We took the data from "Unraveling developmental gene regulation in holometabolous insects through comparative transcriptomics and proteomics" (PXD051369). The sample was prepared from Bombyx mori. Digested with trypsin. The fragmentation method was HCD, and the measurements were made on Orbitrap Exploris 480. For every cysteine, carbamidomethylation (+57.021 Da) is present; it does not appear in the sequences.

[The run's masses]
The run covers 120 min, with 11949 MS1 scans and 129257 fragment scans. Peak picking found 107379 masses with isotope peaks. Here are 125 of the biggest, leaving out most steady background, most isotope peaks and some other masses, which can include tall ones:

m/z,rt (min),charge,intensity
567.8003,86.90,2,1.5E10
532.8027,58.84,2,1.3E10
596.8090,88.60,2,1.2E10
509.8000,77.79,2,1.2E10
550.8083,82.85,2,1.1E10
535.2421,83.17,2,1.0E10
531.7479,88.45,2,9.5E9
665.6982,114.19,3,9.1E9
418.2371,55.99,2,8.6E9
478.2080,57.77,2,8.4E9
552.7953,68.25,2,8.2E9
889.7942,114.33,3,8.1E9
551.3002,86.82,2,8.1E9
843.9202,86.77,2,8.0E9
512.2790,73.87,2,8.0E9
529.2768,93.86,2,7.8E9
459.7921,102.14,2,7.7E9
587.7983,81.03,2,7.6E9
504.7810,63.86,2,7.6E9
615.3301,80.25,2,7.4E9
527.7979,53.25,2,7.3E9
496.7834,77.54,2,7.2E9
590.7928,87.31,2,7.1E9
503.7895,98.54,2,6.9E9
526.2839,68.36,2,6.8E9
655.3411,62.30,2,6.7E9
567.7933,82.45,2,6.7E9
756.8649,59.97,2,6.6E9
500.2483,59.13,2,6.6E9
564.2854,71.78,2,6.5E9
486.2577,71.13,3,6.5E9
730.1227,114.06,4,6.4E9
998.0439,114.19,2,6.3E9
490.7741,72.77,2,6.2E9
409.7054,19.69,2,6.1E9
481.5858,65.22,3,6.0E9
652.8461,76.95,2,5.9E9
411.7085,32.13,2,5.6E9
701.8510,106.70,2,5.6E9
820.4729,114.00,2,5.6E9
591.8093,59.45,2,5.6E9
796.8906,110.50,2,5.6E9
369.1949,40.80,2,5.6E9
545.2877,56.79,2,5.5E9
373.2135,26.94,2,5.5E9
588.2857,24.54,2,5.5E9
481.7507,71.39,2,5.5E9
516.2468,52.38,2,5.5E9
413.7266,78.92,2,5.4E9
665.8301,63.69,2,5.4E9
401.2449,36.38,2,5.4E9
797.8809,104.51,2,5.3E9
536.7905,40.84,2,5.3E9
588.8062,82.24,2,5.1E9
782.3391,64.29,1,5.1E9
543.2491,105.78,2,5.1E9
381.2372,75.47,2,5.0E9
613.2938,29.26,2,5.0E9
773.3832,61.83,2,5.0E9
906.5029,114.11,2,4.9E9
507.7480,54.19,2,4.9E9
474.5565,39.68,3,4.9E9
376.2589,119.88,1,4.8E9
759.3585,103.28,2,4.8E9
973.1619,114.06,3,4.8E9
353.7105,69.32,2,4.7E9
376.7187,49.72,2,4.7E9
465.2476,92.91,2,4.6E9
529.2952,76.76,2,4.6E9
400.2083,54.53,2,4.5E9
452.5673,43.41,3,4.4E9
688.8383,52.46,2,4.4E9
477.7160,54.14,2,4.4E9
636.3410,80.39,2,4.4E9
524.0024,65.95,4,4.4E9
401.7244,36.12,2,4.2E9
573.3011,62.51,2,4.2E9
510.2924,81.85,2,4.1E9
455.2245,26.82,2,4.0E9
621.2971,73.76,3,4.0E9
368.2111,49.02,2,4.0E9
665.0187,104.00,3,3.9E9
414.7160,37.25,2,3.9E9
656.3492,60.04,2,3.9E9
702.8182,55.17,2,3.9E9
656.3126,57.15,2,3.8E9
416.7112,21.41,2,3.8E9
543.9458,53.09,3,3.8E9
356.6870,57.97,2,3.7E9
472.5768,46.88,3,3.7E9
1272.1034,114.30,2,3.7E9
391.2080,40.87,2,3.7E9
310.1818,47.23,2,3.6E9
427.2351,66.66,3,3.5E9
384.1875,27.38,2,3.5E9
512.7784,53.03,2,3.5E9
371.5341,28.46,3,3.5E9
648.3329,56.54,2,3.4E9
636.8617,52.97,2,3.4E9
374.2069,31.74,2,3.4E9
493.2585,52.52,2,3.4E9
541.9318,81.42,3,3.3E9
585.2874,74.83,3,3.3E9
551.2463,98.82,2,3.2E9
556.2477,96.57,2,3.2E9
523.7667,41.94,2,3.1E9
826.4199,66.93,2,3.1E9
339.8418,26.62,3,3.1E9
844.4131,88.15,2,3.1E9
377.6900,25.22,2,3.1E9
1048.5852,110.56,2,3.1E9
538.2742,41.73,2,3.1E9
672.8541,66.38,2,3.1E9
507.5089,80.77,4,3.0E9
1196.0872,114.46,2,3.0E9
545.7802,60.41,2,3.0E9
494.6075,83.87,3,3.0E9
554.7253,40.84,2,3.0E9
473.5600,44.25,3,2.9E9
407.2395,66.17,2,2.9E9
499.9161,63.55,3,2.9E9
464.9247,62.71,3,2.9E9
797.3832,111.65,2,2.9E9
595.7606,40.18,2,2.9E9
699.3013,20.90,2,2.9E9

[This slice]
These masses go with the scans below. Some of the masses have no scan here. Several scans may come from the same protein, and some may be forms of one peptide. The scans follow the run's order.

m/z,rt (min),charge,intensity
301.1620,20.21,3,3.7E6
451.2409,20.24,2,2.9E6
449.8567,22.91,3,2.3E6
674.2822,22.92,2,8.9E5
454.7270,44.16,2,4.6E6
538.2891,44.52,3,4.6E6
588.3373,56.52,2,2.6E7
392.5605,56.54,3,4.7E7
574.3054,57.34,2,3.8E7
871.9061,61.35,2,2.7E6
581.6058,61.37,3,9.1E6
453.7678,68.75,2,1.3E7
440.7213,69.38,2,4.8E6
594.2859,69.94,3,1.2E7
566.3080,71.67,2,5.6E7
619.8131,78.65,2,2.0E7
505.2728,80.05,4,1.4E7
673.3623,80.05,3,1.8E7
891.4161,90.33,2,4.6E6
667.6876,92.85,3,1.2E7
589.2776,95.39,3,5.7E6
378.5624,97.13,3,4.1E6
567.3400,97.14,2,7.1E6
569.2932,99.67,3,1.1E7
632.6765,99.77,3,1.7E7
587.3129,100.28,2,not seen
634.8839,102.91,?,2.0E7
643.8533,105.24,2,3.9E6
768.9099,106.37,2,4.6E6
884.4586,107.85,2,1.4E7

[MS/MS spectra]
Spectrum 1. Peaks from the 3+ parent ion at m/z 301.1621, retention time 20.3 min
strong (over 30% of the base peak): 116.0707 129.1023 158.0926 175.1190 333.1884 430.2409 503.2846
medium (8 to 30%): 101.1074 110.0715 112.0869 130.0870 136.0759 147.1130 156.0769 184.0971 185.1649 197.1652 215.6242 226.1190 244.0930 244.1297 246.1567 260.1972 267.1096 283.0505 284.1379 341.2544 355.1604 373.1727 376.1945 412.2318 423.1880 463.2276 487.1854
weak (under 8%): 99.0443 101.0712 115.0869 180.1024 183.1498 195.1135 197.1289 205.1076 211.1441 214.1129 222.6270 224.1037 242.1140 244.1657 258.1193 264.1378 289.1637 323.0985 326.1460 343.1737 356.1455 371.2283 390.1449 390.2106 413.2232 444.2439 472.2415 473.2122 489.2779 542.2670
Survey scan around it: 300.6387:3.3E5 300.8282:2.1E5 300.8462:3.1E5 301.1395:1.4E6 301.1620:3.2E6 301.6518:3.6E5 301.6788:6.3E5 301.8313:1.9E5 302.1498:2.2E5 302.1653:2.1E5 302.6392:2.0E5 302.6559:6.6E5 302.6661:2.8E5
Rank 1: KDEVPSAR
ID confidence: 99%
Labelled peaks: 101.1074 (a1+) | 112.0869 (imm R-NH3) | 158.0926 (y1-NH3+) | 175.1190 (y1+) | 197.1289 (internal VP) | 215.6242 (y4++) | 226.1190 (b2-H2O+) | 244.1297 (b2+) | 246.1567 (y2+) | 333.1884 (y3+) | 355.1604 (b3-H2O+) | 356.1455 (b3-NH3+) | 373.1727 (b3+) | 412.2318 (y4-H2O+) | 430.2409 (y4+) | 444.2439 (a4+) | 472.2415 (b4+)

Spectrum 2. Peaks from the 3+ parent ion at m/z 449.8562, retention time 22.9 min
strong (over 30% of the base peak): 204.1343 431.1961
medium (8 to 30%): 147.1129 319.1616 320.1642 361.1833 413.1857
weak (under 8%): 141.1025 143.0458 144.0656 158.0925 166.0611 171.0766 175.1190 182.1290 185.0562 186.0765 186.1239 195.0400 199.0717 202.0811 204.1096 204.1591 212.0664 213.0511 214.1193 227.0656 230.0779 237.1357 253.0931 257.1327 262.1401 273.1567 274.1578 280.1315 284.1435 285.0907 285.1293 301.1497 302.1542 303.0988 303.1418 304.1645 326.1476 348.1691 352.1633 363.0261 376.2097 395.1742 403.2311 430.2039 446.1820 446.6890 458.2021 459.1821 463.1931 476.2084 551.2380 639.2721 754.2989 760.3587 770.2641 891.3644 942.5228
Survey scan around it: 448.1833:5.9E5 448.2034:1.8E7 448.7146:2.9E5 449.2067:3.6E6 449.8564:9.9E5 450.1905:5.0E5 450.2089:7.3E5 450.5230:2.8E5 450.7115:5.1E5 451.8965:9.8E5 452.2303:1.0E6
Rank 1: DNQVHDYN[+0.9840]GER
ID confidence: 99%
Labelled peaks: 158.0925 (y1-NH3+) | 175.1190 (y1+) | 202.0811 (a2+) | 212.0664 (b2-H2O+) | 213.0511 (b2-NH3+) | 230.0779 (b2+) | 304.1645 (y2+) | 361.1833 (y3+) | 446.1820 (y7++) | 458.2021 (y4-H2O+) | 459.1821 (y4-NH3+) | 476.2084 (y4+) | 551.2380 (y9-NH3++) | 639.2721 (y5+) | 754.2989 (y6+) | 891.3644 (y7+)

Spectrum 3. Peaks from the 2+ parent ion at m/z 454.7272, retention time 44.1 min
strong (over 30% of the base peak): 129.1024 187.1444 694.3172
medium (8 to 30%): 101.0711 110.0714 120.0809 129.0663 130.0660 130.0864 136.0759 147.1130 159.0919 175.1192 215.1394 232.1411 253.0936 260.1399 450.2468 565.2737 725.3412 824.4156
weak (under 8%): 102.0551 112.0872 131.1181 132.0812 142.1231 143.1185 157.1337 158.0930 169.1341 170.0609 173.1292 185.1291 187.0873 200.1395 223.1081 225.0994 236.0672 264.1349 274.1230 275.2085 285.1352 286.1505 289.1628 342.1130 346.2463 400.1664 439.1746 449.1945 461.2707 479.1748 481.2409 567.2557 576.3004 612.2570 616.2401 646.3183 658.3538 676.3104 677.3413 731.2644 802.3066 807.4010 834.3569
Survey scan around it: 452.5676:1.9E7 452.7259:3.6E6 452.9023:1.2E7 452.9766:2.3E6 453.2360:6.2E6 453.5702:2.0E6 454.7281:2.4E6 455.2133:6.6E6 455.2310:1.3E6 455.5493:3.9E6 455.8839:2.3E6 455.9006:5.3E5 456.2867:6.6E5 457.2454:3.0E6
Rank 1: TIEDFQR
ID confidence: 99%
Labelled peaks: 101.0711 (imm Q) | 102.0551 (imm E) | 112.0872 (imm R-NH3) | 120.0809 (imm F) | 158.0930 (y1-NH3+) | 175.1192 (y1+) | 187.1444 (a2+) | 215.1394 (b2+) | 286.1505 (y2-NH3+) | 450.2468 (y3+) | 565.2737 (y4+) | 676.3104 (y5-H2O+) | 694.3172 (y5+) | 807.4010 (y6+)
Another precursor seems to contribute: TWDHFTDDAKK, 3+, precursor 455.21. Ions: 147.1130 (y1+) | 275.2085 (y2+) | 346.2463 (y3+) | 461.2707 (y4+) | 576.3004 (y5+) | 824.4156 (y7+)

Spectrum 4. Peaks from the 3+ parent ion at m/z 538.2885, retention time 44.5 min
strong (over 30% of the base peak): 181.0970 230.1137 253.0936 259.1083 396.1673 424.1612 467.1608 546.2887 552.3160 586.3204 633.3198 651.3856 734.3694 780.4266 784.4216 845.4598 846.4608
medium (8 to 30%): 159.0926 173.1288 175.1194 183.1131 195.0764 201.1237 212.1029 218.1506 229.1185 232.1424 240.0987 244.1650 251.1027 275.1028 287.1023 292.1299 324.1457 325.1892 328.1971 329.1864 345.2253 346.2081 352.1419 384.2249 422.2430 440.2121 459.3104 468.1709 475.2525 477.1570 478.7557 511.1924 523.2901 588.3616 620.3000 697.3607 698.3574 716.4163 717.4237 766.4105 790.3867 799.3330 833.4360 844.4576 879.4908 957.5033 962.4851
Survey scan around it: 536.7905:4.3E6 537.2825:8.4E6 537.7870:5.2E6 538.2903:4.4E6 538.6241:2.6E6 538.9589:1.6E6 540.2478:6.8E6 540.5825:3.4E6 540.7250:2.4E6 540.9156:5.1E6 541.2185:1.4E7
Rank 1: KTGPPAVEVTSAEQAK
ID confidence: 99%
Labelled peaks: 201.1237 (y2-NH3+) | 218.1506 (y2+) | 328.1971 (y3-H2O+) | 329.1864 (y3-NH3+) | 346.2081 (y3+) | 384.2249 (b4+) | 475.2525 (y4+) | 546.2887 (y5+) | 552.3160 (b6+) | 633.3198 (y6+) | 651.3856 (b7+) | 698.3574 (b14++) | 734.3694 (y7+) | 780.4266 (b8+) | 833.4360 (y8+) | 879.4908 (b9+) | 962.4851 (y9+)

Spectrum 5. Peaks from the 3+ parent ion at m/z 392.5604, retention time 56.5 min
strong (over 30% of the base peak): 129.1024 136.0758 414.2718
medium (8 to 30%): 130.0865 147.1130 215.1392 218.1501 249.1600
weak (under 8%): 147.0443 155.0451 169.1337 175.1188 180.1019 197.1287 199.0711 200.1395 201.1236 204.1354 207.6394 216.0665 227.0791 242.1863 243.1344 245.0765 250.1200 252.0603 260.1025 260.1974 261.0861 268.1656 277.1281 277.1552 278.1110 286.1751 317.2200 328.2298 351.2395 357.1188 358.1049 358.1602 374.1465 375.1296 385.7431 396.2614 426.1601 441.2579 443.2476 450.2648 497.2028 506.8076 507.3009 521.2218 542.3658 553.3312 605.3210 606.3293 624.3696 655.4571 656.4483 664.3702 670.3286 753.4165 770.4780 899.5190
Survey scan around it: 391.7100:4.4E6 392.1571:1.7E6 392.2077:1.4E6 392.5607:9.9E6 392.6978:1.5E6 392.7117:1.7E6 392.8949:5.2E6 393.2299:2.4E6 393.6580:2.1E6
Rank 1: YLEDLKPVAK
ID confidence: 99%
Labelled peaks: 129.1024 (y1-H2O+) | 130.0865 (y1-NH3+) | 136.0758 (imm Y) | 147.1130 (y1+) | 169.1337 (internal PV-CO) | 197.1287 (internal PV) | 200.1395 (y2-H2O+) | 201.1236 (y2-NH3+) | 207.6394 (y4++) | 215.1392 (internal LE-CO) | 218.1501 (y2+) | 242.1863 (internal LK) | 243.1344 (internal LE) | 245.0765 (internal ED) | 249.1600 (a2+) | 268.1656 (internal PVA) | 277.1552 (b2+) | 317.2200 (y3+) | 328.2298 (y6++) | 358.1602 (internal LED) | 385.7431 (y7++) | 396.2614 (y4-H2O+) | 414.2718 (y4+) | 441.2579 (y8-H2O++) | 450.2648 (y8++) | 506.8076 (y9++) | 521.2218 (b4+) | 542.3658 (y5+) | 655.4571 (y6+) | 770.4780 (y7+) | 899.5190 (y8+)

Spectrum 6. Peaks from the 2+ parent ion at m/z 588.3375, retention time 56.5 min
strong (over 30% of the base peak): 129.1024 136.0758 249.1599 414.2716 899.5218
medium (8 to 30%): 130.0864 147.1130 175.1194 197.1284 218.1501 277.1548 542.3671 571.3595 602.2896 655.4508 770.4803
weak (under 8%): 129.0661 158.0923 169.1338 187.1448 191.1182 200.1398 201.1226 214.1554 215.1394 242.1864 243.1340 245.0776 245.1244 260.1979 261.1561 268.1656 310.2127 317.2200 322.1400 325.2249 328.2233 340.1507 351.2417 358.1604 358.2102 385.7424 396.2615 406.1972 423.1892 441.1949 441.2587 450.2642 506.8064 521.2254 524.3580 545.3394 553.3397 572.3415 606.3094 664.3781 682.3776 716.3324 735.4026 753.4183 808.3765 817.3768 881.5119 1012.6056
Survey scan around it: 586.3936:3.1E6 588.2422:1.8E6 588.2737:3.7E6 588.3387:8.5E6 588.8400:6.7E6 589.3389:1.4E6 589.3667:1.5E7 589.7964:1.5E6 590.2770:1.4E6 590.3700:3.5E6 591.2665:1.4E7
The same neutral mass as scan 5, at another charge and at about the same time. Recurring here: that scan's y4+, y5+, y6+, y7+, y7++, y8+, y8++ and y9++.
Rank 1: YLEDLKPVAK
ID confidence: 99%
Labelled peaks: 129.1024 (y1-H2O+) | 130.0864 (y1-NH3+) | 136.0758 (imm Y) | 147.1130 (y1+) | 169.1338 (internal PV-CO) | 197.1284 (internal PV) | 200.1398 (y2-H2O+) | 201.1226 (y2-NH3+) | 215.1394 (internal LE-CO) | 218.1501 (y2+) | 242.1864 (internal LK) | 243.1340 (internal LE) | 245.0776 (internal ED) | 249.1599 (a2+) | 268.1656 (internal PVA) | 277.1548 (b2+) | 317.2200 (y3+) | 325.2249 (internal KPV) | 340.1507 (internal LED-H2O) | 358.1604 (internal LED) | 385.7424 (y7++) | 396.2615 (y4-H2O+) | 406.1972 (b3+) | 414.2716 (y4+) | 441.2587 (y8-H2O++) | 450.2642 (y8++) | 506.8064 (y9++) | 521.2254 (b4+) | 542.3671 (y5+) | 655.4508 (y6+) | 770.4803 (y7+) | 881.5119 (y8-H2O+) | 899.5218 (y8+) | 1012.6056 (y9+)

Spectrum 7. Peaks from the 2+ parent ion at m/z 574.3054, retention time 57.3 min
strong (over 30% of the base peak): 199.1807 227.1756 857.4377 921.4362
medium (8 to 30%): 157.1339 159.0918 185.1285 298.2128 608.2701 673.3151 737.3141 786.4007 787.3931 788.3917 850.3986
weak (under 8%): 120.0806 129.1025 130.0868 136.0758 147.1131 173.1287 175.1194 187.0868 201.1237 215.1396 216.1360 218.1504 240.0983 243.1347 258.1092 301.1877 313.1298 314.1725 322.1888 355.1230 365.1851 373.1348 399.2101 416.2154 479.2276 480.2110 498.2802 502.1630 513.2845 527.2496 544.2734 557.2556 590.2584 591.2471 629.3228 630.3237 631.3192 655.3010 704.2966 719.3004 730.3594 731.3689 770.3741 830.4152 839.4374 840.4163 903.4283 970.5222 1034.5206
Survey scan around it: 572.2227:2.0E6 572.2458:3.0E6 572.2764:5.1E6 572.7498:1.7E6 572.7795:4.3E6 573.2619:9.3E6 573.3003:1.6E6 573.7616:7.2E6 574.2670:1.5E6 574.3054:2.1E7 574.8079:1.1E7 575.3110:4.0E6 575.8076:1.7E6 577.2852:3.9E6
Rank 1: LIALEQDM[+15.9949]AK
ID confidence: 99%
Labelled peaks: 129.1025 (y1-H2O+) | 130.0868 (y1-NH3+) | 147.1131 (y1+) | 157.1339 (internal IA-CO) | 185.1285 (internal IA) | 199.1807 (a2+) | 201.1237 (y2-NH3+) | 215.1396 (internal LE-CO) | 218.1504 (y2+) | 227.1756 (b2+) | 240.0983 (internal EQ-H2O) | 243.1347 (internal LE) | 258.1092 (internal EQ) | 298.2128 (b3+) | 301.1877 (y3-CH4SO+) | 314.1725 (internal ALE) | 355.1230 (internal EQD-H2O) | 365.1851 (y3+) | 373.1348 (internal EQD) | 416.2154 (y4-CH4SO+) | 480.2110 (y4+) | 544.2734 (y5-CH4SO+) | 590.2584 (y5-H2O+) | 591.2471 (y5-NH3+) | 608.2701 (y5+) | 673.3151 (y6-CH4SO+) | 719.3004 (y6-H2O+) | 737.3141 (y6+) | 786.4007 (y7-CH4SO+) | 850.3986 (y7+) | 857.4377 (y8-CH4SO+) | 903.4283 (y8-H2O+) | 921.4362 (y8+) | 970.5222 (y9-CH4SO+) | 1034.5206 (y9+)

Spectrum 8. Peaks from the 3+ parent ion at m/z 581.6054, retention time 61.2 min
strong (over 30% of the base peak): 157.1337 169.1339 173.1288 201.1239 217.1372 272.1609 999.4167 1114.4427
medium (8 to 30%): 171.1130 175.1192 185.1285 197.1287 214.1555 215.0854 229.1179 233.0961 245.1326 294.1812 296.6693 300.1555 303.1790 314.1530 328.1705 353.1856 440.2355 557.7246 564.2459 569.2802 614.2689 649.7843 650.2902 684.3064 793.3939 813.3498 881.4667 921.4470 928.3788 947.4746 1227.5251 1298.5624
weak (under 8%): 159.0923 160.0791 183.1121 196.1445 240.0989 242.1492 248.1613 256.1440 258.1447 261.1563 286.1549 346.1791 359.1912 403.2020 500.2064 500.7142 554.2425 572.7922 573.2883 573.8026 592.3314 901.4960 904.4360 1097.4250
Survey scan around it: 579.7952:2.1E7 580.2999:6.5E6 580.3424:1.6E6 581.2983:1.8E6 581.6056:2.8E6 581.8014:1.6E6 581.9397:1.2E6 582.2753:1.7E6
Rank 1: IMTVAIDADEDEHQR
ID confidence: 99%
Labelled peaks: 157.1337 (internal AI-CO) | 171.1130 (internal VA) | 173.1288 (internal TV-CO) | 175.1192 (y1+) | 183.1121 (internal TV-H2O) | 185.1285 (internal AI) | 201.1239 (internal TV) | 215.0854 (internal MT-H2O) | 217.1372 (a2+) | 229.1179 (internal ID) | 233.0961 (internal MT) | 245.1326 (b2+) | 272.1609 (internal TVA) | 286.1549 (y2-NH3+) | 300.1555 (internal AID) | 303.1790 (y2+) | 328.1705 (b3-H2O+) | 346.1791 (b3+) | 403.2020 (internal MTVA) | 440.2355 (y3+) | 500.2064 (y8++) | 557.7246 (y9++) | 569.2802 (y4+) | 614.2689 (y10++) | 649.7843 (y11++) | 650.2902 (y11++ iso1) | 684.3064 (y5+) | 813.3498 (y6+) | 928.3788 (y7+) | 999.4167 (y8+) | 1097.4250 (y9-NH3+) | 1114.4427 (y9+) | 1227.5251 (y10+) | 1298.5624 (y11+)

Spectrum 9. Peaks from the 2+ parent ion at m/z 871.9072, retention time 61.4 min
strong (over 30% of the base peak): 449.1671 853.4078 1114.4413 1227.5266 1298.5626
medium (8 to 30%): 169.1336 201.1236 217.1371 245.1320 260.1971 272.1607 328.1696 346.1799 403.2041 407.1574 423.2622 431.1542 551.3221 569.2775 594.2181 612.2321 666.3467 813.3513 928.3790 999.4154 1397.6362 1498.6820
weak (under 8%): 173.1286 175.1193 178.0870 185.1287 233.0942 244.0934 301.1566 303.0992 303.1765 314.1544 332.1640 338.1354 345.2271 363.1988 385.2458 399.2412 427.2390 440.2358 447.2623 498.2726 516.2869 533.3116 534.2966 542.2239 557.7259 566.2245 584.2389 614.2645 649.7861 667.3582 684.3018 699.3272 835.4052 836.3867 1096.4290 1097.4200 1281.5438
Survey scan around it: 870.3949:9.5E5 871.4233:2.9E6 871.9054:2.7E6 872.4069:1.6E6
The same neutral mass as scan 8, in a different charge state and at about the same time. Recurring here: that scan's y7+, y8+, y9+, y9++, y10+, y10++, y11+ and y11++.
Rank 1: IMTVAIDADEDEHQR
ID confidence: 99%
Labelled peaks: 173.1286 (internal TV-CO) | 175.1193 (y1+) | 185.1287 (internal AI) | 201.1236 (internal TV) | 217.1371 (a2+) | 233.0942 (internal MT) | 245.1320 (b2+) | 272.1607 (internal TVA) | 303.1765 (y2+) | 314.1544 (internal MTV-H2O) | 328.1696 (b3-H2O+) | 332.1640 (internal MTV) | 346.1799 (b3+) | 385.2458 (internal TVAI) | 403.2041 (internal MTVA) | 427.2390 (b4-H2O+) | 440.2358 (y3+) | 498.2726 (b5-H2O+) | 516.2869 (b5+) | 557.7259 (y9++) | 569.2775 (y4+) | 614.2645 (y10++) | 649.7861 (y11++) | 684.3018 (y5+) | 813.3513 (y6+) | 928.3790 (y7+) | 999.4154 (y8+) | 1096.4290 (y9-H2O+) | 1097.4200 (y9-NH3+) | 1114.4413 (y9+) | 1227.5266 (y10+) | 1281.5438 (y11-NH3+) | 1298.5626 (y11+) | 1397.6362 (y12+) | 1498.6820 (y13+)

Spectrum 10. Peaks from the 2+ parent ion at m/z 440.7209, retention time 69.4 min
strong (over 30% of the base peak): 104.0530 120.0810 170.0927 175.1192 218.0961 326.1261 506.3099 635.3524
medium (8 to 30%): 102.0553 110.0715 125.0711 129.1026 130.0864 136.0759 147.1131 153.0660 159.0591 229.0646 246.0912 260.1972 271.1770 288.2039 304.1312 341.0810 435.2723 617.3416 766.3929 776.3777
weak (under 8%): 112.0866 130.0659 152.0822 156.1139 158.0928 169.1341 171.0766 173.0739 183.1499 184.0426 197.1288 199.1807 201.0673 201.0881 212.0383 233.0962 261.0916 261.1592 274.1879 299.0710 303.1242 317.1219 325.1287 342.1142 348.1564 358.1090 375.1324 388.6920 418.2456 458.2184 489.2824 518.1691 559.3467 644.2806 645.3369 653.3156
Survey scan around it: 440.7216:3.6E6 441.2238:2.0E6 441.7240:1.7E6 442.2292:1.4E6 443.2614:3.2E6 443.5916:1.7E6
Rank 1: NMEAFLR
ID confidence: 99%
Labelled peaks: 102.0553 (imm E) | 104.0530 (imm M) | 112.0866 (imm R-NH3) | 120.0810 (imm F) | 158.0928 (y1-NH3+) | 175.1192 (y1+) | 201.0881 (internal EA) | 218.0961 (a2+) | 229.0646 (b2-NH3+) | 233.0962 (internal ME-CO) | 246.0912 (b2+) | 261.0916 (internal ME) | 261.1592 (internal FL) | 271.1770 (y2-NH3+) | 288.2039 (y2+) | 348.1564 (internal EAF) | 358.1090 (b3-NH3+) | 375.1324 (b3+) | 418.2456 (y3-NH3+) | 435.2723 (y3+) | 489.2824 (y4-NH3+) | 506.3099 (y4+) | 617.3416 (y5-H2O+) | 635.3524 (y5+) | 766.3929 (y6+)

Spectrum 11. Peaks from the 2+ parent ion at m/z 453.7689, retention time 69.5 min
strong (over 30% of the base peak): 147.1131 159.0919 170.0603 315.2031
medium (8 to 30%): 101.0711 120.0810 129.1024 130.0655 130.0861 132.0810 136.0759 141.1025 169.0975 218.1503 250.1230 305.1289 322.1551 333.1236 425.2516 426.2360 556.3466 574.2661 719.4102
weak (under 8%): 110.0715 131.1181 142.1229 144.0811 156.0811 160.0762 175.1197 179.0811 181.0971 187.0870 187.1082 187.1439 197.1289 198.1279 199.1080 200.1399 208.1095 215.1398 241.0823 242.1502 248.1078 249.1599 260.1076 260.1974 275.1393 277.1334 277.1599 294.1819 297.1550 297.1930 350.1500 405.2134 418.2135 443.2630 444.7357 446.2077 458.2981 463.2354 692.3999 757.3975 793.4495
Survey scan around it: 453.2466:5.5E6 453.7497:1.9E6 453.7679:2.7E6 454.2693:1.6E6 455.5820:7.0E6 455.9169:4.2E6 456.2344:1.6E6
Rank 1: ITSFPTIK
ID confidence: 90%
Labelled peaks: 120.0810 (imm F) | 129.1024 (y1-H2O+) | 130.0861 (y1-NH3+) | 147.1131 (y1+) | 187.1439 (a2+) | 197.1289 (b2-H2O+) | 215.1398 (b2+) | 260.1974 (y2+) | 294.1819 (y5-H2O++) | 458.2981 (y4+) | 692.3999 (y6+) | 793.4495 (y7+)

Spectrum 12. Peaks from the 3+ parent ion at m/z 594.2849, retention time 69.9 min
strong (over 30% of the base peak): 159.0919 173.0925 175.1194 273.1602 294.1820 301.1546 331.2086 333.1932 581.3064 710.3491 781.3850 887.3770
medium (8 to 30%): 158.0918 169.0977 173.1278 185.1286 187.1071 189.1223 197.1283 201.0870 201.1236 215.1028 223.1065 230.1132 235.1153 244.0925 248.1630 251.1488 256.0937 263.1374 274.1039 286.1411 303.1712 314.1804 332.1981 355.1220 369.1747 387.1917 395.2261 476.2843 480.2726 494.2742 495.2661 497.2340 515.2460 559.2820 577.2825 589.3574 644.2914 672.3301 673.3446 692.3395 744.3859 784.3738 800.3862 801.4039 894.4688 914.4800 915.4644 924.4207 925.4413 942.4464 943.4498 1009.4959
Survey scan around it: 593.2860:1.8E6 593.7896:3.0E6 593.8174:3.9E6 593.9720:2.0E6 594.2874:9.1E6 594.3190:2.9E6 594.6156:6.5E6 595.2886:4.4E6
Rank 1: VDATQEQDLAESYGVR
ID confidence: 99%
Labelled peaks: 158.0918 (y1-NH3+) | 175.1194 (y1+) | 187.1071 (a2+) | 215.1028 (b2+) | 286.1411 (b3+) | 314.1804 (y3-NH3+) | 331.2086 (y3+) | 369.1747 (b4-H2O+) | 387.1917 (b4+) | 494.2742 (y4+) | 497.2340 (b5-H2O+) | 515.2460 (b5+) | 581.3064 (y5+) | 644.2914 (b6+) | 692.3395 (y6-H2O+) | 710.3491 (y6+) | 781.3850 (y7+) | 887.3770 (b8+) | 894.4688 (y8+) | 1009.4959 (y9+)

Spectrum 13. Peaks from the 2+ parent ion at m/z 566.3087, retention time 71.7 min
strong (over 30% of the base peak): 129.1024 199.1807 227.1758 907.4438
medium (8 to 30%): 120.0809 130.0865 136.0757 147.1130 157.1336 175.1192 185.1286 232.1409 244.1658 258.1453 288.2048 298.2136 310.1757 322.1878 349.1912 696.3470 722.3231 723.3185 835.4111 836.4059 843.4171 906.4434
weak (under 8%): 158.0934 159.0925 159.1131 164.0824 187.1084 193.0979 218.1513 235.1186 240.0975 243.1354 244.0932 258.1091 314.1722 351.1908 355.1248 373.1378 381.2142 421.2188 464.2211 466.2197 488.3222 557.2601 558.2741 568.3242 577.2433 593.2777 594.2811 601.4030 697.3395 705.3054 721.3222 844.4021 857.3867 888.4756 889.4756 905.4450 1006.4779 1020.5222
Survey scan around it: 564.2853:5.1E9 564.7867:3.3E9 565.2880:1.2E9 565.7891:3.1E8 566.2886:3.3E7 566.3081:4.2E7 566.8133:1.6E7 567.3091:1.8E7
Against scan 7, the neutral mass is about 15.99 Da lighter. Recurring here: scan 7's b2+, b3+, y1+ and y2+. Moved by the same mass: scan 7's y3+ to 349.1912, y4+ to 464.2211, y6+ to 721.3222, y8+ to 905.4450.
Rank 1: LIALEQDMAK
ID confidence: 99%
Labelled peaks: 129.1024 (y1-H2O+) | 130.0865 (y1-NH3+) | 147.1130 (y1+) | 199.1807 (a2+) | 218.1513 (y2+) | 227.1758 (b2+) | 298.2136 (b3+) | 314.1722 (internal ALE) | 349.1912 (y3+) | 355.1248 (internal EQD-H2O) | 373.1378 (internal EQD) | 464.2211 (y4+) | 721.3222 (y6+) | 905.4450 (y8+)

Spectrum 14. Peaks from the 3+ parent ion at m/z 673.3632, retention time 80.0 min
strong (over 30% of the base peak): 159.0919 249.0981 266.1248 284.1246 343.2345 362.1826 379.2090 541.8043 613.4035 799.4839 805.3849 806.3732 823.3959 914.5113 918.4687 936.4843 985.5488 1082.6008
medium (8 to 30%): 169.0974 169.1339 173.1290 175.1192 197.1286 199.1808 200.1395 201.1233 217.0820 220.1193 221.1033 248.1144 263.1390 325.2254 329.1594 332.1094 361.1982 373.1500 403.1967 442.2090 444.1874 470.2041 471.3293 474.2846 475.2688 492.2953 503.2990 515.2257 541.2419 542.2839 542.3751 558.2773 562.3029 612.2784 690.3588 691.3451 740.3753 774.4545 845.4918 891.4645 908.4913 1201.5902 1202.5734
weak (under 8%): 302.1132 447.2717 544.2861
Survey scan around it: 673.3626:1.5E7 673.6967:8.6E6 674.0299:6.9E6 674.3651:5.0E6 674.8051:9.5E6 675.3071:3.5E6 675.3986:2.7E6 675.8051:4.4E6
Rank 1: QHLLSEDLPADWAAKPVK
ID confidence: 99%
Labelled peaks: 159.0919 (imm W) | 169.0974 (internal PA) | 169.1339 (internal PV-CO) | 173.1290 (internal LS-CO) | 197.1286 (internal PV) | 200.1395 (internal AK) | 201.1233 (internal LS) | 217.0820 (internal SE) | 248.1144 (b2-H2O+) | 249.0981 (b2-NH3+) | 266.1248 (b2+) | 284.1246 (internal PAD) | 302.1132 (internal DW) | 325.2254 (y3-H2O+) | 329.1594 (internal WAA) | 332.1094 (internal SED) | 343.2345 (y3+) | 361.1982 (b3-H2O+) | 362.1826 (b3-NH3+) | 373.1500 (internal ADW) | 379.2090 (b3+) | 403.1967 (b7-H2O++) | 444.1874 (internal ADWA) | 470.2041 (internal PADW) | 471.3293 (y4+) | 474.2846 (b4-H2O+) | 475.2688 (b4-NH3+) | 492.2953 (b4+) | 541.2419 (internal PADWA) | 541.8043 (y10++) | 562.3029 (b5-NH3+) | 612.2784 (internal PADWAA) | 613.4035 (y6+) | 690.3588 (b6-H2O+) | 691.3451 (b6-NH3+) | 799.4839 (y7+) | 805.3849 (b7-H2O+) | 806.3732 (b7-NH3+) | 823.3959 (b7+) | 908.4913 (a8+) | 914.5113 (y8+) | 918.4687 (b8-H2O+) | 936.4843 (b8+) | 985.5488 (y9+) | 1082.6008 (y10+) | 1201.5902 (b11-H2O+) | 1202.5734 (b11-NH3+)

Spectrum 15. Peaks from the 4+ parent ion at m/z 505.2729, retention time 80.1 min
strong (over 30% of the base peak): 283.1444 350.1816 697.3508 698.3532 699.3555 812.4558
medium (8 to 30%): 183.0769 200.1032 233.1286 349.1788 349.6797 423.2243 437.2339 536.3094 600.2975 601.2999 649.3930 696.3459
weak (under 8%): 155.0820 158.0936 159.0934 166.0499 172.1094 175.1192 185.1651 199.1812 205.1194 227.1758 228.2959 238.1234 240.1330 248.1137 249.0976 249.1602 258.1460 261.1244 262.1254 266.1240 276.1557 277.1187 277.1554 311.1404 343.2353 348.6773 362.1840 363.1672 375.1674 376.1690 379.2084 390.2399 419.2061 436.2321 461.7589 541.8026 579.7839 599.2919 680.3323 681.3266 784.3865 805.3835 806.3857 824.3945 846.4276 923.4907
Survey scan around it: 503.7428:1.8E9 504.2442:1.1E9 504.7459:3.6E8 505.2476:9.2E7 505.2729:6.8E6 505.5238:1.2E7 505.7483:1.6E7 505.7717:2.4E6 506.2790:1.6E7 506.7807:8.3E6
The same neutral mass as scan 14, at another charge and at about the same time. Shared peaks include that scan's b2+, b3+, y3+ and y10++.
Rank 1: QHLLSEDLPADWAAKPVK
ID confidence: 60%
Labelled peaks: 159.0934 (imm W) | 248.1137 (b2-H2O+) | 249.0976 (b2-NH3+) | 266.1240 (b2+) | 343.2353 (y3+) | 362.1840 (b3-NH3+) | 379.2084 (b3+) | 541.8026 (y10++) | 601.2999 (b11-H2O++) | 805.3835 (b7-H2O+)

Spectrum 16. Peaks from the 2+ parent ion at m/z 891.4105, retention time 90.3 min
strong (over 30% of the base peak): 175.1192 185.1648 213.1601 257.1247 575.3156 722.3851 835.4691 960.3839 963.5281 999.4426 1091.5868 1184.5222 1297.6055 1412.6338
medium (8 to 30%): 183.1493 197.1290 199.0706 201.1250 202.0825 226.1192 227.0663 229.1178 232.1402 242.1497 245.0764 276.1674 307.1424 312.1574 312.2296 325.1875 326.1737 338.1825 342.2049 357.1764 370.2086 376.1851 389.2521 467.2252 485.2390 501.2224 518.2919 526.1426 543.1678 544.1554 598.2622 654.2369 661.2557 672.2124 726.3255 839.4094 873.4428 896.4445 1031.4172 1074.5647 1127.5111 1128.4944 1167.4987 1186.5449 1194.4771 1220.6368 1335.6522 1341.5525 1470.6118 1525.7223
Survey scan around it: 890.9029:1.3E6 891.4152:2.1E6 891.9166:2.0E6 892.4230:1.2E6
Rank 1: VLVEFYAPW[+15.9949]CGHCK
ID confidence: 60%
Could also be: VLVEFYAP[+15.9949]WCGHCK [15%]
Labelled peaks (first sequence): 185.1648 (a2+) | 213.1601 (b2+) | 307.1424 (y2+) | 312.2296 (b3+) | 342.2049 (internal LVE) | 376.1851 (internal VEF) | 501.2224 (y4+) | 661.2557 (y5+) | 960.3839 (y7+) | 1031.4172 (y8+) | 1194.4771 (y9+) | 1341.5525 (y10+) | 1470.6118 (y11+)

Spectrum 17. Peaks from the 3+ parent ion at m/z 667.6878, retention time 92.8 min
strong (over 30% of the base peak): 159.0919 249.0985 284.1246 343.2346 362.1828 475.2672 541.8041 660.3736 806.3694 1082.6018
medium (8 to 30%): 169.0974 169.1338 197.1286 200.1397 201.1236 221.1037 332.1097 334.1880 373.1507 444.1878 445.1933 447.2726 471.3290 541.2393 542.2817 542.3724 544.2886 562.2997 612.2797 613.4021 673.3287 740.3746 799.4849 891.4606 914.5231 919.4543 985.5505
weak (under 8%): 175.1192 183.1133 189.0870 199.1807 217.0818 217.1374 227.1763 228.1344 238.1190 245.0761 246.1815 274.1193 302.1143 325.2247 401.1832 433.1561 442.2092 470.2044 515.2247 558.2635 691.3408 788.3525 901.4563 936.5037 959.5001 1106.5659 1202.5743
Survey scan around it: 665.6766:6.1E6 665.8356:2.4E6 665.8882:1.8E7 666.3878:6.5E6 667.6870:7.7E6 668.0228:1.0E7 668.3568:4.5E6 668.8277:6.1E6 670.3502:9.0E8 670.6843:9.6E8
Relative to scan 14, the neutral mass is about 17.03 Da lighter. Shared peaks include that scan's y3+, y4+, y6+, y7+, y9+, y10+ and y10++. Moved by the same mass: that scan's b2+ to 249.0985, b3+ to 362.1828, b4+ to 475.2672, b7+ to 806.3694, b8+ to 919.4543.
Rank 1: [-17.0265]-QHLLSEDLPADWAAKPVK
ID confidence: 99%
Labelled peaks: 159.0919 (imm W) | 169.0974 (internal PA) | 169.1338 (internal PV-CO) | 183.1133 (internal LS-H2O) | 189.0870 (internal SE-CO) | 197.1286 (internal PV) | 199.1807 (internal LL-CO) | 200.1397 (internal AK) | 201.1236 (internal LS) | 217.0818 (internal SE) | 221.1037 (a2+) | 227.1763 (internal LL) | 245.0761 (internal ED) | 246.1815 (y2+) | 249.0985 (b2+) | 274.1193 (internal DW-CO) | 284.1246 (internal PAD) | 302.1143 (internal DW) | 325.2247 (y3-H2O+) | 332.1097 (internal SED) | 334.1880 (a3+) | 343.2346 (y3+) | 362.1828 (b3+) | 373.1507 (internal ADW) | 444.1878 (internal ADWA) | 445.1933 (internal LSED) | 447.2726 (a4+) | 470.2044 (internal PADW) | 471.3290 (y4+) | 475.2672 (b4+) | 541.2393 (internal PADWA) | 541.8041 (y10++) | 542.3724 (y5+) | 544.2886 (b5-H2O+) | 562.2997 (b5+) | 612.2797 (internal PADWAA) | 613.4021 (y6+) | 673.3287 (b6-H2O+) | 691.3408 (b6+) | 788.3525 (b7-H2O+) | 799.4849 (y7+) | 806.3694 (b7+) | 891.4606 (a8+) | 919.4543 (b8+) | 936.5037 (y17-H2O++) | 985.5505 (y9+) | 1082.6018 (y10+) | 1202.5743 (b11+)

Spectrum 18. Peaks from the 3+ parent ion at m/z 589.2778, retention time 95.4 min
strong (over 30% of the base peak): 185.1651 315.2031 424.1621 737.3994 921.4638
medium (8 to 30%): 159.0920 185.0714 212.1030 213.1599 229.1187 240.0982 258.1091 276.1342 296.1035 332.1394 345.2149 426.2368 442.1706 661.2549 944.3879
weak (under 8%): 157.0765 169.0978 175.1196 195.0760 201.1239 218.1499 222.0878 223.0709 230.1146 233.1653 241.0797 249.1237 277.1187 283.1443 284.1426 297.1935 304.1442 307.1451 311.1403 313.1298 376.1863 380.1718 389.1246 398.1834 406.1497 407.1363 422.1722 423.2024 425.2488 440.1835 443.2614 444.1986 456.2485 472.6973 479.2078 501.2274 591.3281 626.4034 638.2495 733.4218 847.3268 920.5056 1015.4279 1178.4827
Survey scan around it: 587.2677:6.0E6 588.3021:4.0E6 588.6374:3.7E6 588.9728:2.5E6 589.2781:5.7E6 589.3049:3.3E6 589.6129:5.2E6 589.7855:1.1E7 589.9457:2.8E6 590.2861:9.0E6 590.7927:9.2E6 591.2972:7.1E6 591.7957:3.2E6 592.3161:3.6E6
Rank 1: VLVEFYAPWCGHCK
ID confidence: 99%
Labelled peaks: 159.0920 (imm W) | 185.1651 (a2+) | 213.1599 (b2+) | 307.1451 (y2+) | 376.1863 (internal VEF) | 422.1722 (internal EFY-H2O) | 424.1621 (y6++) | 440.1835 (internal EFY) | 444.1986 (y3+) | 472.6973 (y7++) | 501.2274 (y4+) | 638.2495 (internal PWCGH) | 661.2549 (y5+) | 847.3268 (y6+) | 944.3879 (y7+) | 1015.4279 (y8+) | 1178.4827 (y9+)

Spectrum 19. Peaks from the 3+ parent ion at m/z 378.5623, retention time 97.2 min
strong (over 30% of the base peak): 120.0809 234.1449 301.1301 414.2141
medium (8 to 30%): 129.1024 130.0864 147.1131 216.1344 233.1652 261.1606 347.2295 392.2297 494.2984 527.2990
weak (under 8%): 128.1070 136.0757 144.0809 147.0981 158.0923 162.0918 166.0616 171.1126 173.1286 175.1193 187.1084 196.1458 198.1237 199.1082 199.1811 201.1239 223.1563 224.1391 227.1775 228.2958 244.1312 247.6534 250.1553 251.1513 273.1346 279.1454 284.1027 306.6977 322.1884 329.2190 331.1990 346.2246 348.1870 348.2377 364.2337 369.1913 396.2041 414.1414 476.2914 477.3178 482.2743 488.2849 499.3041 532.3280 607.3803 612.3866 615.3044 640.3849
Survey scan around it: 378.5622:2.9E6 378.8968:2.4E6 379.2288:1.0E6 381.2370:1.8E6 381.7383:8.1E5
Rank 1: YHLLIFLSK
ID confidence: 99%
Labelled peaks: 120.0809 (imm F) | 129.1024 (y1-H2O+) | 130.0864 (y1-NH3+) | 136.0757 (imm Y) | 147.1131 (y1+) | 173.1286 (internal LS-CO) | 199.1811 (internal LL-CO) | 201.1239 (internal LS) | 216.1344 (y2-H2O+) | 223.1563 (internal HL-CO) | 227.1775 (internal LL) | 233.1652 (internal IF-CO) | 234.1449 (y2+) | 247.6534 (y4++) | 251.1513 (internal HL) | 261.1606 (internal IF) | 273.1346 (a2+) | 301.1301 (b2+) | 329.2190 (y3-H2O+) | 347.2295 (y3+) | 364.2337 (internal HLL) | 396.2041 (b3-H2O+) | 414.2141 (b3+) | 476.2914 (y4-H2O+) | 477.3178 (internal HLLI) | 494.2984 (y4+) | 499.3041 (a4+) | 527.2990 (b4+) | 607.3803 (y5+) | 612.3866 (a5+) | 640.3849 (b5+)

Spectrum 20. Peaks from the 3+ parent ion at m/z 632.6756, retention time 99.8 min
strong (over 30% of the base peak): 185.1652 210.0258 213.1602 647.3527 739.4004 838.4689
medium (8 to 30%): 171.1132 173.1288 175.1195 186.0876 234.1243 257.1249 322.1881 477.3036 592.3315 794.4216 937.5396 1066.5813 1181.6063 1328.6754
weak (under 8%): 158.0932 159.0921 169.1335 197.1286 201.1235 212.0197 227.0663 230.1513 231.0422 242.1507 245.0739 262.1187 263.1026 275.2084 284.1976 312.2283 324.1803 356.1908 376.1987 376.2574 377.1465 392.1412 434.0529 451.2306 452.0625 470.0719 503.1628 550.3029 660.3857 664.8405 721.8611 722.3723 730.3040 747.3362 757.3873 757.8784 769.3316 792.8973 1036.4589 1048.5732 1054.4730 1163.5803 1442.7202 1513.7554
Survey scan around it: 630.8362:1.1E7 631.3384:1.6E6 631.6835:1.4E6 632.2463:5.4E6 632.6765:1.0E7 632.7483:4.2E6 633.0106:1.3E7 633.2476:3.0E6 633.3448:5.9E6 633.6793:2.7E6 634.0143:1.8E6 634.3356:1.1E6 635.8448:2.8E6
Rank 1: VLVAANFDEVVFDTTKK
ID confidence: 99%
Labelled peaks: 158.0932 (internal AN-CO) | 171.1132 (internal VA) | 185.1652 (a2+) | 186.0876 (internal AN) | 213.1602 (b2+) | 230.1513 (y4-H2O++) | 234.1243 (internal NF-CO) | 242.1507 (internal VAA) | 257.1249 (internal AAN) | 262.1187 (internal NF) | 263.1026 (internal FD) | 275.2084 (y2+) | 284.1976 (internal LVA) | 312.2283 (b3+) | 356.1908 (internal VAAN) | 376.2574 (y3+) | 377.1465 (internal NFD) | 477.3036 (y4+) | 592.3315 (y5+) | 664.8405 (y11++) | 721.8611 (y12++) | 722.3723 (y6-NH3+) | 739.4004 (y6+) | 757.3873 (y13++) | 792.8973 (y14++) | 838.4689 (y7+) | 937.5396 (y8+) | 1048.5732 (y9-H2O+) | 1066.5813 (y9+) | 1181.6063 (y10+) | 1328.6754 (y11+) | 1442.7202 (y12+) | 1513.7554 (y13+)

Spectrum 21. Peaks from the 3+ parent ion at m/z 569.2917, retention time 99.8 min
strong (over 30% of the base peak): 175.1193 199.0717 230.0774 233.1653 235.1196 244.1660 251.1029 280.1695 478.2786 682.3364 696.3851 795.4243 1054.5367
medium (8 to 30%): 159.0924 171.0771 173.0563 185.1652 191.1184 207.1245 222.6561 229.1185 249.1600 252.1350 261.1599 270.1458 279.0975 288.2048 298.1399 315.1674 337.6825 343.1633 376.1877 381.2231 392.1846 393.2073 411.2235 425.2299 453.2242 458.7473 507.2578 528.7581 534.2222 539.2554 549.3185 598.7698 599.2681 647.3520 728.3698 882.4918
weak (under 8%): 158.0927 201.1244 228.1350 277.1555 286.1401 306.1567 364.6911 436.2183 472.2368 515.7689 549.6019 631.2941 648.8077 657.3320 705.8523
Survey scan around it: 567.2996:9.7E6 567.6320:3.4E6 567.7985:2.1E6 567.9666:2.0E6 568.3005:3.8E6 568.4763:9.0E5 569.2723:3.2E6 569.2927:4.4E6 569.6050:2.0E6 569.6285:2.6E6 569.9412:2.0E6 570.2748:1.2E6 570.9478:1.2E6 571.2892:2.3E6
Rank 1: FLDYLGDSVFAPHPK
ID confidence: 75%
Labelled peaks: 191.1184 (y3++) | 233.1653 (a2+) | 244.1660 (y2+) | 261.1599 (b2+) | 286.1401 (internal LGD) | 306.1567 (internal APH) | 376.1877 (b3+) | 381.2231 (y3+) | 392.1846 (internal LDY) | 453.2242 (internal FAPH) | 478.2786 (y4+) | 539.2554 (b4+) | 549.3185 (y5+) | 657.3320 (y12-NH3++) | 696.3851 (y6+) | 882.4918 (y8+) | 1054.5367 (y10+)

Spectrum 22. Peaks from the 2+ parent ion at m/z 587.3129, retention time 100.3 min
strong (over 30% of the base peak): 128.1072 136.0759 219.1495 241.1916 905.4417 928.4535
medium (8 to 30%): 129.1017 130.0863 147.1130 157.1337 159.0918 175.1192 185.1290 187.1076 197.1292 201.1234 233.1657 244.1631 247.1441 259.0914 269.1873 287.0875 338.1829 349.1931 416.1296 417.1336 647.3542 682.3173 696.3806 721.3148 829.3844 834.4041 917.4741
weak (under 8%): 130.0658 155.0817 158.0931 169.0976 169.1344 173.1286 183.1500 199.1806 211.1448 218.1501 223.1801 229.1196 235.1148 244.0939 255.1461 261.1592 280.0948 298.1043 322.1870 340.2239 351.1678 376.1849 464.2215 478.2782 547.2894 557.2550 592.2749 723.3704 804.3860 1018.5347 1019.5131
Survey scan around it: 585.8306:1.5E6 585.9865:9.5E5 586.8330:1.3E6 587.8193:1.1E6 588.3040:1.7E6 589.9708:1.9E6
Against scan 13, this peptide measures about 42.01 Da heavier. The peaks in common include scan 13's y1+, y2+, y3+, y4+, y6+ and y8+. Shifted by that mass: scan 13's b2+ to 269.1873, b3+ to 340.2239.
Rank 1: [+42.0106]-LIALEQDMAK
ID confidence: 80%
Labelled peaks: 128.1072 (a1+) | 129.1017 (y1-H2O+) | 130.0863 (y1-NH3+) | 147.1130 (y1+) | 201.1234 (y2-NH3+) | 218.1501 (y2+) | 241.1916 (a2+) | 269.1873 (b2+) | 340.2239 (b3+) | 349.1931 (y3+) | 464.2215 (y4+) | 592.2749 (y5+) | 721.3148 (y6+) | 834.4041 (y7+) | 905.4417 (y8+) | 1018.5347 (y9+)

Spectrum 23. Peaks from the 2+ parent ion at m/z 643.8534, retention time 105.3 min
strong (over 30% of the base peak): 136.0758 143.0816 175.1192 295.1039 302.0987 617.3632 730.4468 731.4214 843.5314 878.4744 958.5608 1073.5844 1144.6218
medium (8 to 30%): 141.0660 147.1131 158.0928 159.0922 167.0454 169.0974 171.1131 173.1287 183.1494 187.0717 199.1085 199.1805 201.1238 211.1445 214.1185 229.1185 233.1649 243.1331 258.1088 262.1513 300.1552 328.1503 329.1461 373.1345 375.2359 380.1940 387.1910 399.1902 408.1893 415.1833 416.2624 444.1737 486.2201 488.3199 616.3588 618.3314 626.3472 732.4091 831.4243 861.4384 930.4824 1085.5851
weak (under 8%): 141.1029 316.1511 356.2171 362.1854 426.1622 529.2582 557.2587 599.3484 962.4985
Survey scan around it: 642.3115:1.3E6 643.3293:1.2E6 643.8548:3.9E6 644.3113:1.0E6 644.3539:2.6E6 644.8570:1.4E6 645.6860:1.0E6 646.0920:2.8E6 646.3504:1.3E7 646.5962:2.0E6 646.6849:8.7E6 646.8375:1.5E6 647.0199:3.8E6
Rank 1: AAADDLIEIISR
ID confidence: 99%
Labelled peaks: 143.0816 (b2+) | 158.0928 (y1-NH3+) | 173.1287 (internal IS-CO) | 175.1192 (y1+) | 187.0717 (internal AD) | 201.1238 (internal IS) | 214.1185 (b3+) | 229.1185 (internal DL) | 243.1331 (internal IE) | 258.1088 (internal AAD) | 262.1513 (y2+) | 302.0987 (internal ADD) | 329.1461 (b4+) | 356.2171 (internal LIE) | 373.1345 (internal AADD) | 375.2359 (y3+) | 415.1833 (internal ADDL) | 426.1622 (b5-H2O+) | 444.1737 (b5+) | 488.3199 (y4+) | 557.2587 (b6+) | 599.3484 (y5-H2O+) | 617.3632 (y5+) | 730.4468 (y6+) | 843.5314 (y7+) | 958.5608 (y8+) | 1073.5844 (y9+) | 1144.6218 (y10+)

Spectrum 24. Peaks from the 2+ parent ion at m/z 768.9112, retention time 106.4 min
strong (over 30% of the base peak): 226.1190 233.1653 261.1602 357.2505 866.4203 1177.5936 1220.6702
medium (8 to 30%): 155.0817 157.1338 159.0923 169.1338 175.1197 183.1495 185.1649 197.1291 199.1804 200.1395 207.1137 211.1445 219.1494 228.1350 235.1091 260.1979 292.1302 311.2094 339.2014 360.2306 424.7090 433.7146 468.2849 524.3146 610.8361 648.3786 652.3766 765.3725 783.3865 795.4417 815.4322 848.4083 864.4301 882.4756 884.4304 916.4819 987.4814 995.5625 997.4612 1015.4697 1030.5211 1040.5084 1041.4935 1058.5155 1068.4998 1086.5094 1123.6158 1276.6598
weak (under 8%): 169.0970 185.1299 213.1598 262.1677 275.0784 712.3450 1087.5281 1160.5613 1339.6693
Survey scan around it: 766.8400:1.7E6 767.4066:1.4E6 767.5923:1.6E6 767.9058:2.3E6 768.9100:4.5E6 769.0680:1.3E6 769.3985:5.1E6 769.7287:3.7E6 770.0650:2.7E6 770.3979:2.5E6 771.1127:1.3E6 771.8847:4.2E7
Rank 1: FLVFNTYQTYLK
ID confidence: 99%
Labelled peaks: 233.1653 (a2+) | 260.1979 (y2+) | 261.1602 (b2+) | 360.2306 (b3+) | 524.3146 (y4+) | 652.3766 (y5+) | 815.4322 (y6+) | 916.4819 (y7+) | 1030.5211 (y8+) | 1160.5613 (y9-NH3+) | 1177.5936 (y9+) | 1276.6598 (y10+)

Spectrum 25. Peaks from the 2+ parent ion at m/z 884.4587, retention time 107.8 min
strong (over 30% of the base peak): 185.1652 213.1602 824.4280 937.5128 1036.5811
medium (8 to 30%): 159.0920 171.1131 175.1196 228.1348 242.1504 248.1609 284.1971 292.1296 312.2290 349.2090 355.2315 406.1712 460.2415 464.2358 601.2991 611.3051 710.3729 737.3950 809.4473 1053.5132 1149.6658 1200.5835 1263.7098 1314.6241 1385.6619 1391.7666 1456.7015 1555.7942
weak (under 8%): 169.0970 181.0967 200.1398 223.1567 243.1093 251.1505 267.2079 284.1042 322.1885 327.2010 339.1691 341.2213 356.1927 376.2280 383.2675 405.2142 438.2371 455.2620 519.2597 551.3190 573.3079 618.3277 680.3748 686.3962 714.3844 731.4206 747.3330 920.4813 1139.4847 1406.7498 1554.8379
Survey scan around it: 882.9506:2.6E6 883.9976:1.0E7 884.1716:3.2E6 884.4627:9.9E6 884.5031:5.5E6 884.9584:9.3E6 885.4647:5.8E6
Relative to scan 20, this peptide measures about 128.10 Da lighter. Recurring here: that scan's b2+ and b3+. Moved by the same mass: that scan's y3+ to 248.1609 (y2+ here), y4+ to 349.2090 (y3+ here), y5+ to 464.2358 (y4+ here), y6+ to 611.3051 (y5+ here), y7+ to 710.3729 (y6+ here).
Rank 1: VLVAANFDEVVFDTTK
ID confidence: 99%
Labelled peaks: 171.1131 (internal VA) | 185.1652 (a2+) | 213.1602 (b2+) | 242.1504 (internal VAA) | 248.1609 (y2+) | 284.1971 (internal LVA) | 312.2290 (b3+) | 349.2090 (y3+) | 356.1927 (internal VAAN) | 383.2675 (b4+) | 464.2358 (y4+) | 551.3190 (b6-NH3+) | 611.3051 (y5+) | 710.3729 (y6+) | 809.4473 (y7+) | 920.4813 (y8-H2O+) | 1053.5132 (y9+) | 1200.5835 (y10+) | 1314.6241 (y11+) | 1385.6619 (y12+) | 1456.7015 (y13+)
Another precursor seems to contribute: VLYQNIVLSGGSTLFR, 2+, precursor 884.00. Ions: 175.1196 (y1+) | 322.1885 (y2+) | 618.3277 (b5+) | 680.3748 (y6+) | 737.3950 (y7+) | 824.4280 (y8+) | 937.5128 (y9+) | 1036.5811 (y10+) | 1149.6658 (y11+) | 1263.7098 (y12+) | 1391.7666 (y13+) | 1554.8379 (y14+)

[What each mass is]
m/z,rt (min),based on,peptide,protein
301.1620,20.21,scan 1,KDEVPSAR,PDI
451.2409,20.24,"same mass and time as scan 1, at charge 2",KDEVPSAR,PDI
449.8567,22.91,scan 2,DNQVHDYN[+0.9840]GER,PDI
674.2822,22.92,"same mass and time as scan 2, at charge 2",DNQVHDYN[+0.9840]GER,PDI
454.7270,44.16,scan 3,TIEDFQR,Proline dehydrogenase (A0A8R2C9W6)
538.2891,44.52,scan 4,KTGPPAVEVTSAEQAK,PDI
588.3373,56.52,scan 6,YLEDLKPVAK,PDI
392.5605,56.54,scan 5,YLEDLKPVAK,PDI
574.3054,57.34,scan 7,LIALEQDM[+15.9949]AK,PDI
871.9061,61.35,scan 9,IMTVAIDADEDEHQR,PDI
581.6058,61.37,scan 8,IMTVAIDADEDEHQR,PDI
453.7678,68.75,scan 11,ITSFPTIK,a variant or close relative of PDI
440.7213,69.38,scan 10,NMEAFLR,Proline dehydrogenase (A0A8R2C9W6)
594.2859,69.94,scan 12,VDATQEQDLAESYGVR,PDI
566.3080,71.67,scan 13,LIALEQDMAK,PDI
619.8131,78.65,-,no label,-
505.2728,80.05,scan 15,QHLLSEDLPADWAAKPVK (uncertain),"PDI, if the peptide is right"
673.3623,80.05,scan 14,QHLLSEDLPADWAAKPVK,PDI
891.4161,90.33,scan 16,VLVEFYAPW[+15.9949]CGHCK (uncertain),"PDI, if the peptide is right"
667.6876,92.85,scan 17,[-17.0265]-QHLLSEDLPADWAAKPVK,PDI
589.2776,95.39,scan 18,VLVEFYAPWCGHCK,PDI
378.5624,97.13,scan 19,YHLLIFLSK,PDI
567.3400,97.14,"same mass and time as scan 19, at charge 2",YHLLIFLSK,PDI
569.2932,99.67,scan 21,FLDYLGDSVFAPHPK (uncertain),-
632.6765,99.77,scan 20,VLVAANFDEVVFDTTKK,PDI
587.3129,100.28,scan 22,[+42.0106]-LIALEQDMAK (uncertain),"PDI, if the peptide is right"
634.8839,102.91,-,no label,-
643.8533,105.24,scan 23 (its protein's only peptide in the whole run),AAADDLIEIISR,Deoxyribonuclease TATDN1 (A0A8R2HUC3) (rests on one peptide)
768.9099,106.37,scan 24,FLVFNTYQTYLK,Proline dehydrogenase (A0A8R2C9W6)
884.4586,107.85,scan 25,VLVAANFDEVVFDTTK,PDI

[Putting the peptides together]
- Scans 1, 2, 4, 5, 6, 7, 8, 9, 11, 12, 13, 14, 17, 18, 19, 20 and 25: 13 peptides of Protein disulfide-isomerase (PDI, Q9GPH2) or of its close relatives. Scans 15, 16 and 22 may belong here too.
- Scans 3, 10 and 24: 3 peptides of Proline dehydrogenase (A0A8R2C9W6). These scans cover residues 187-193, 251-257 and 386-397 of its 587 residues.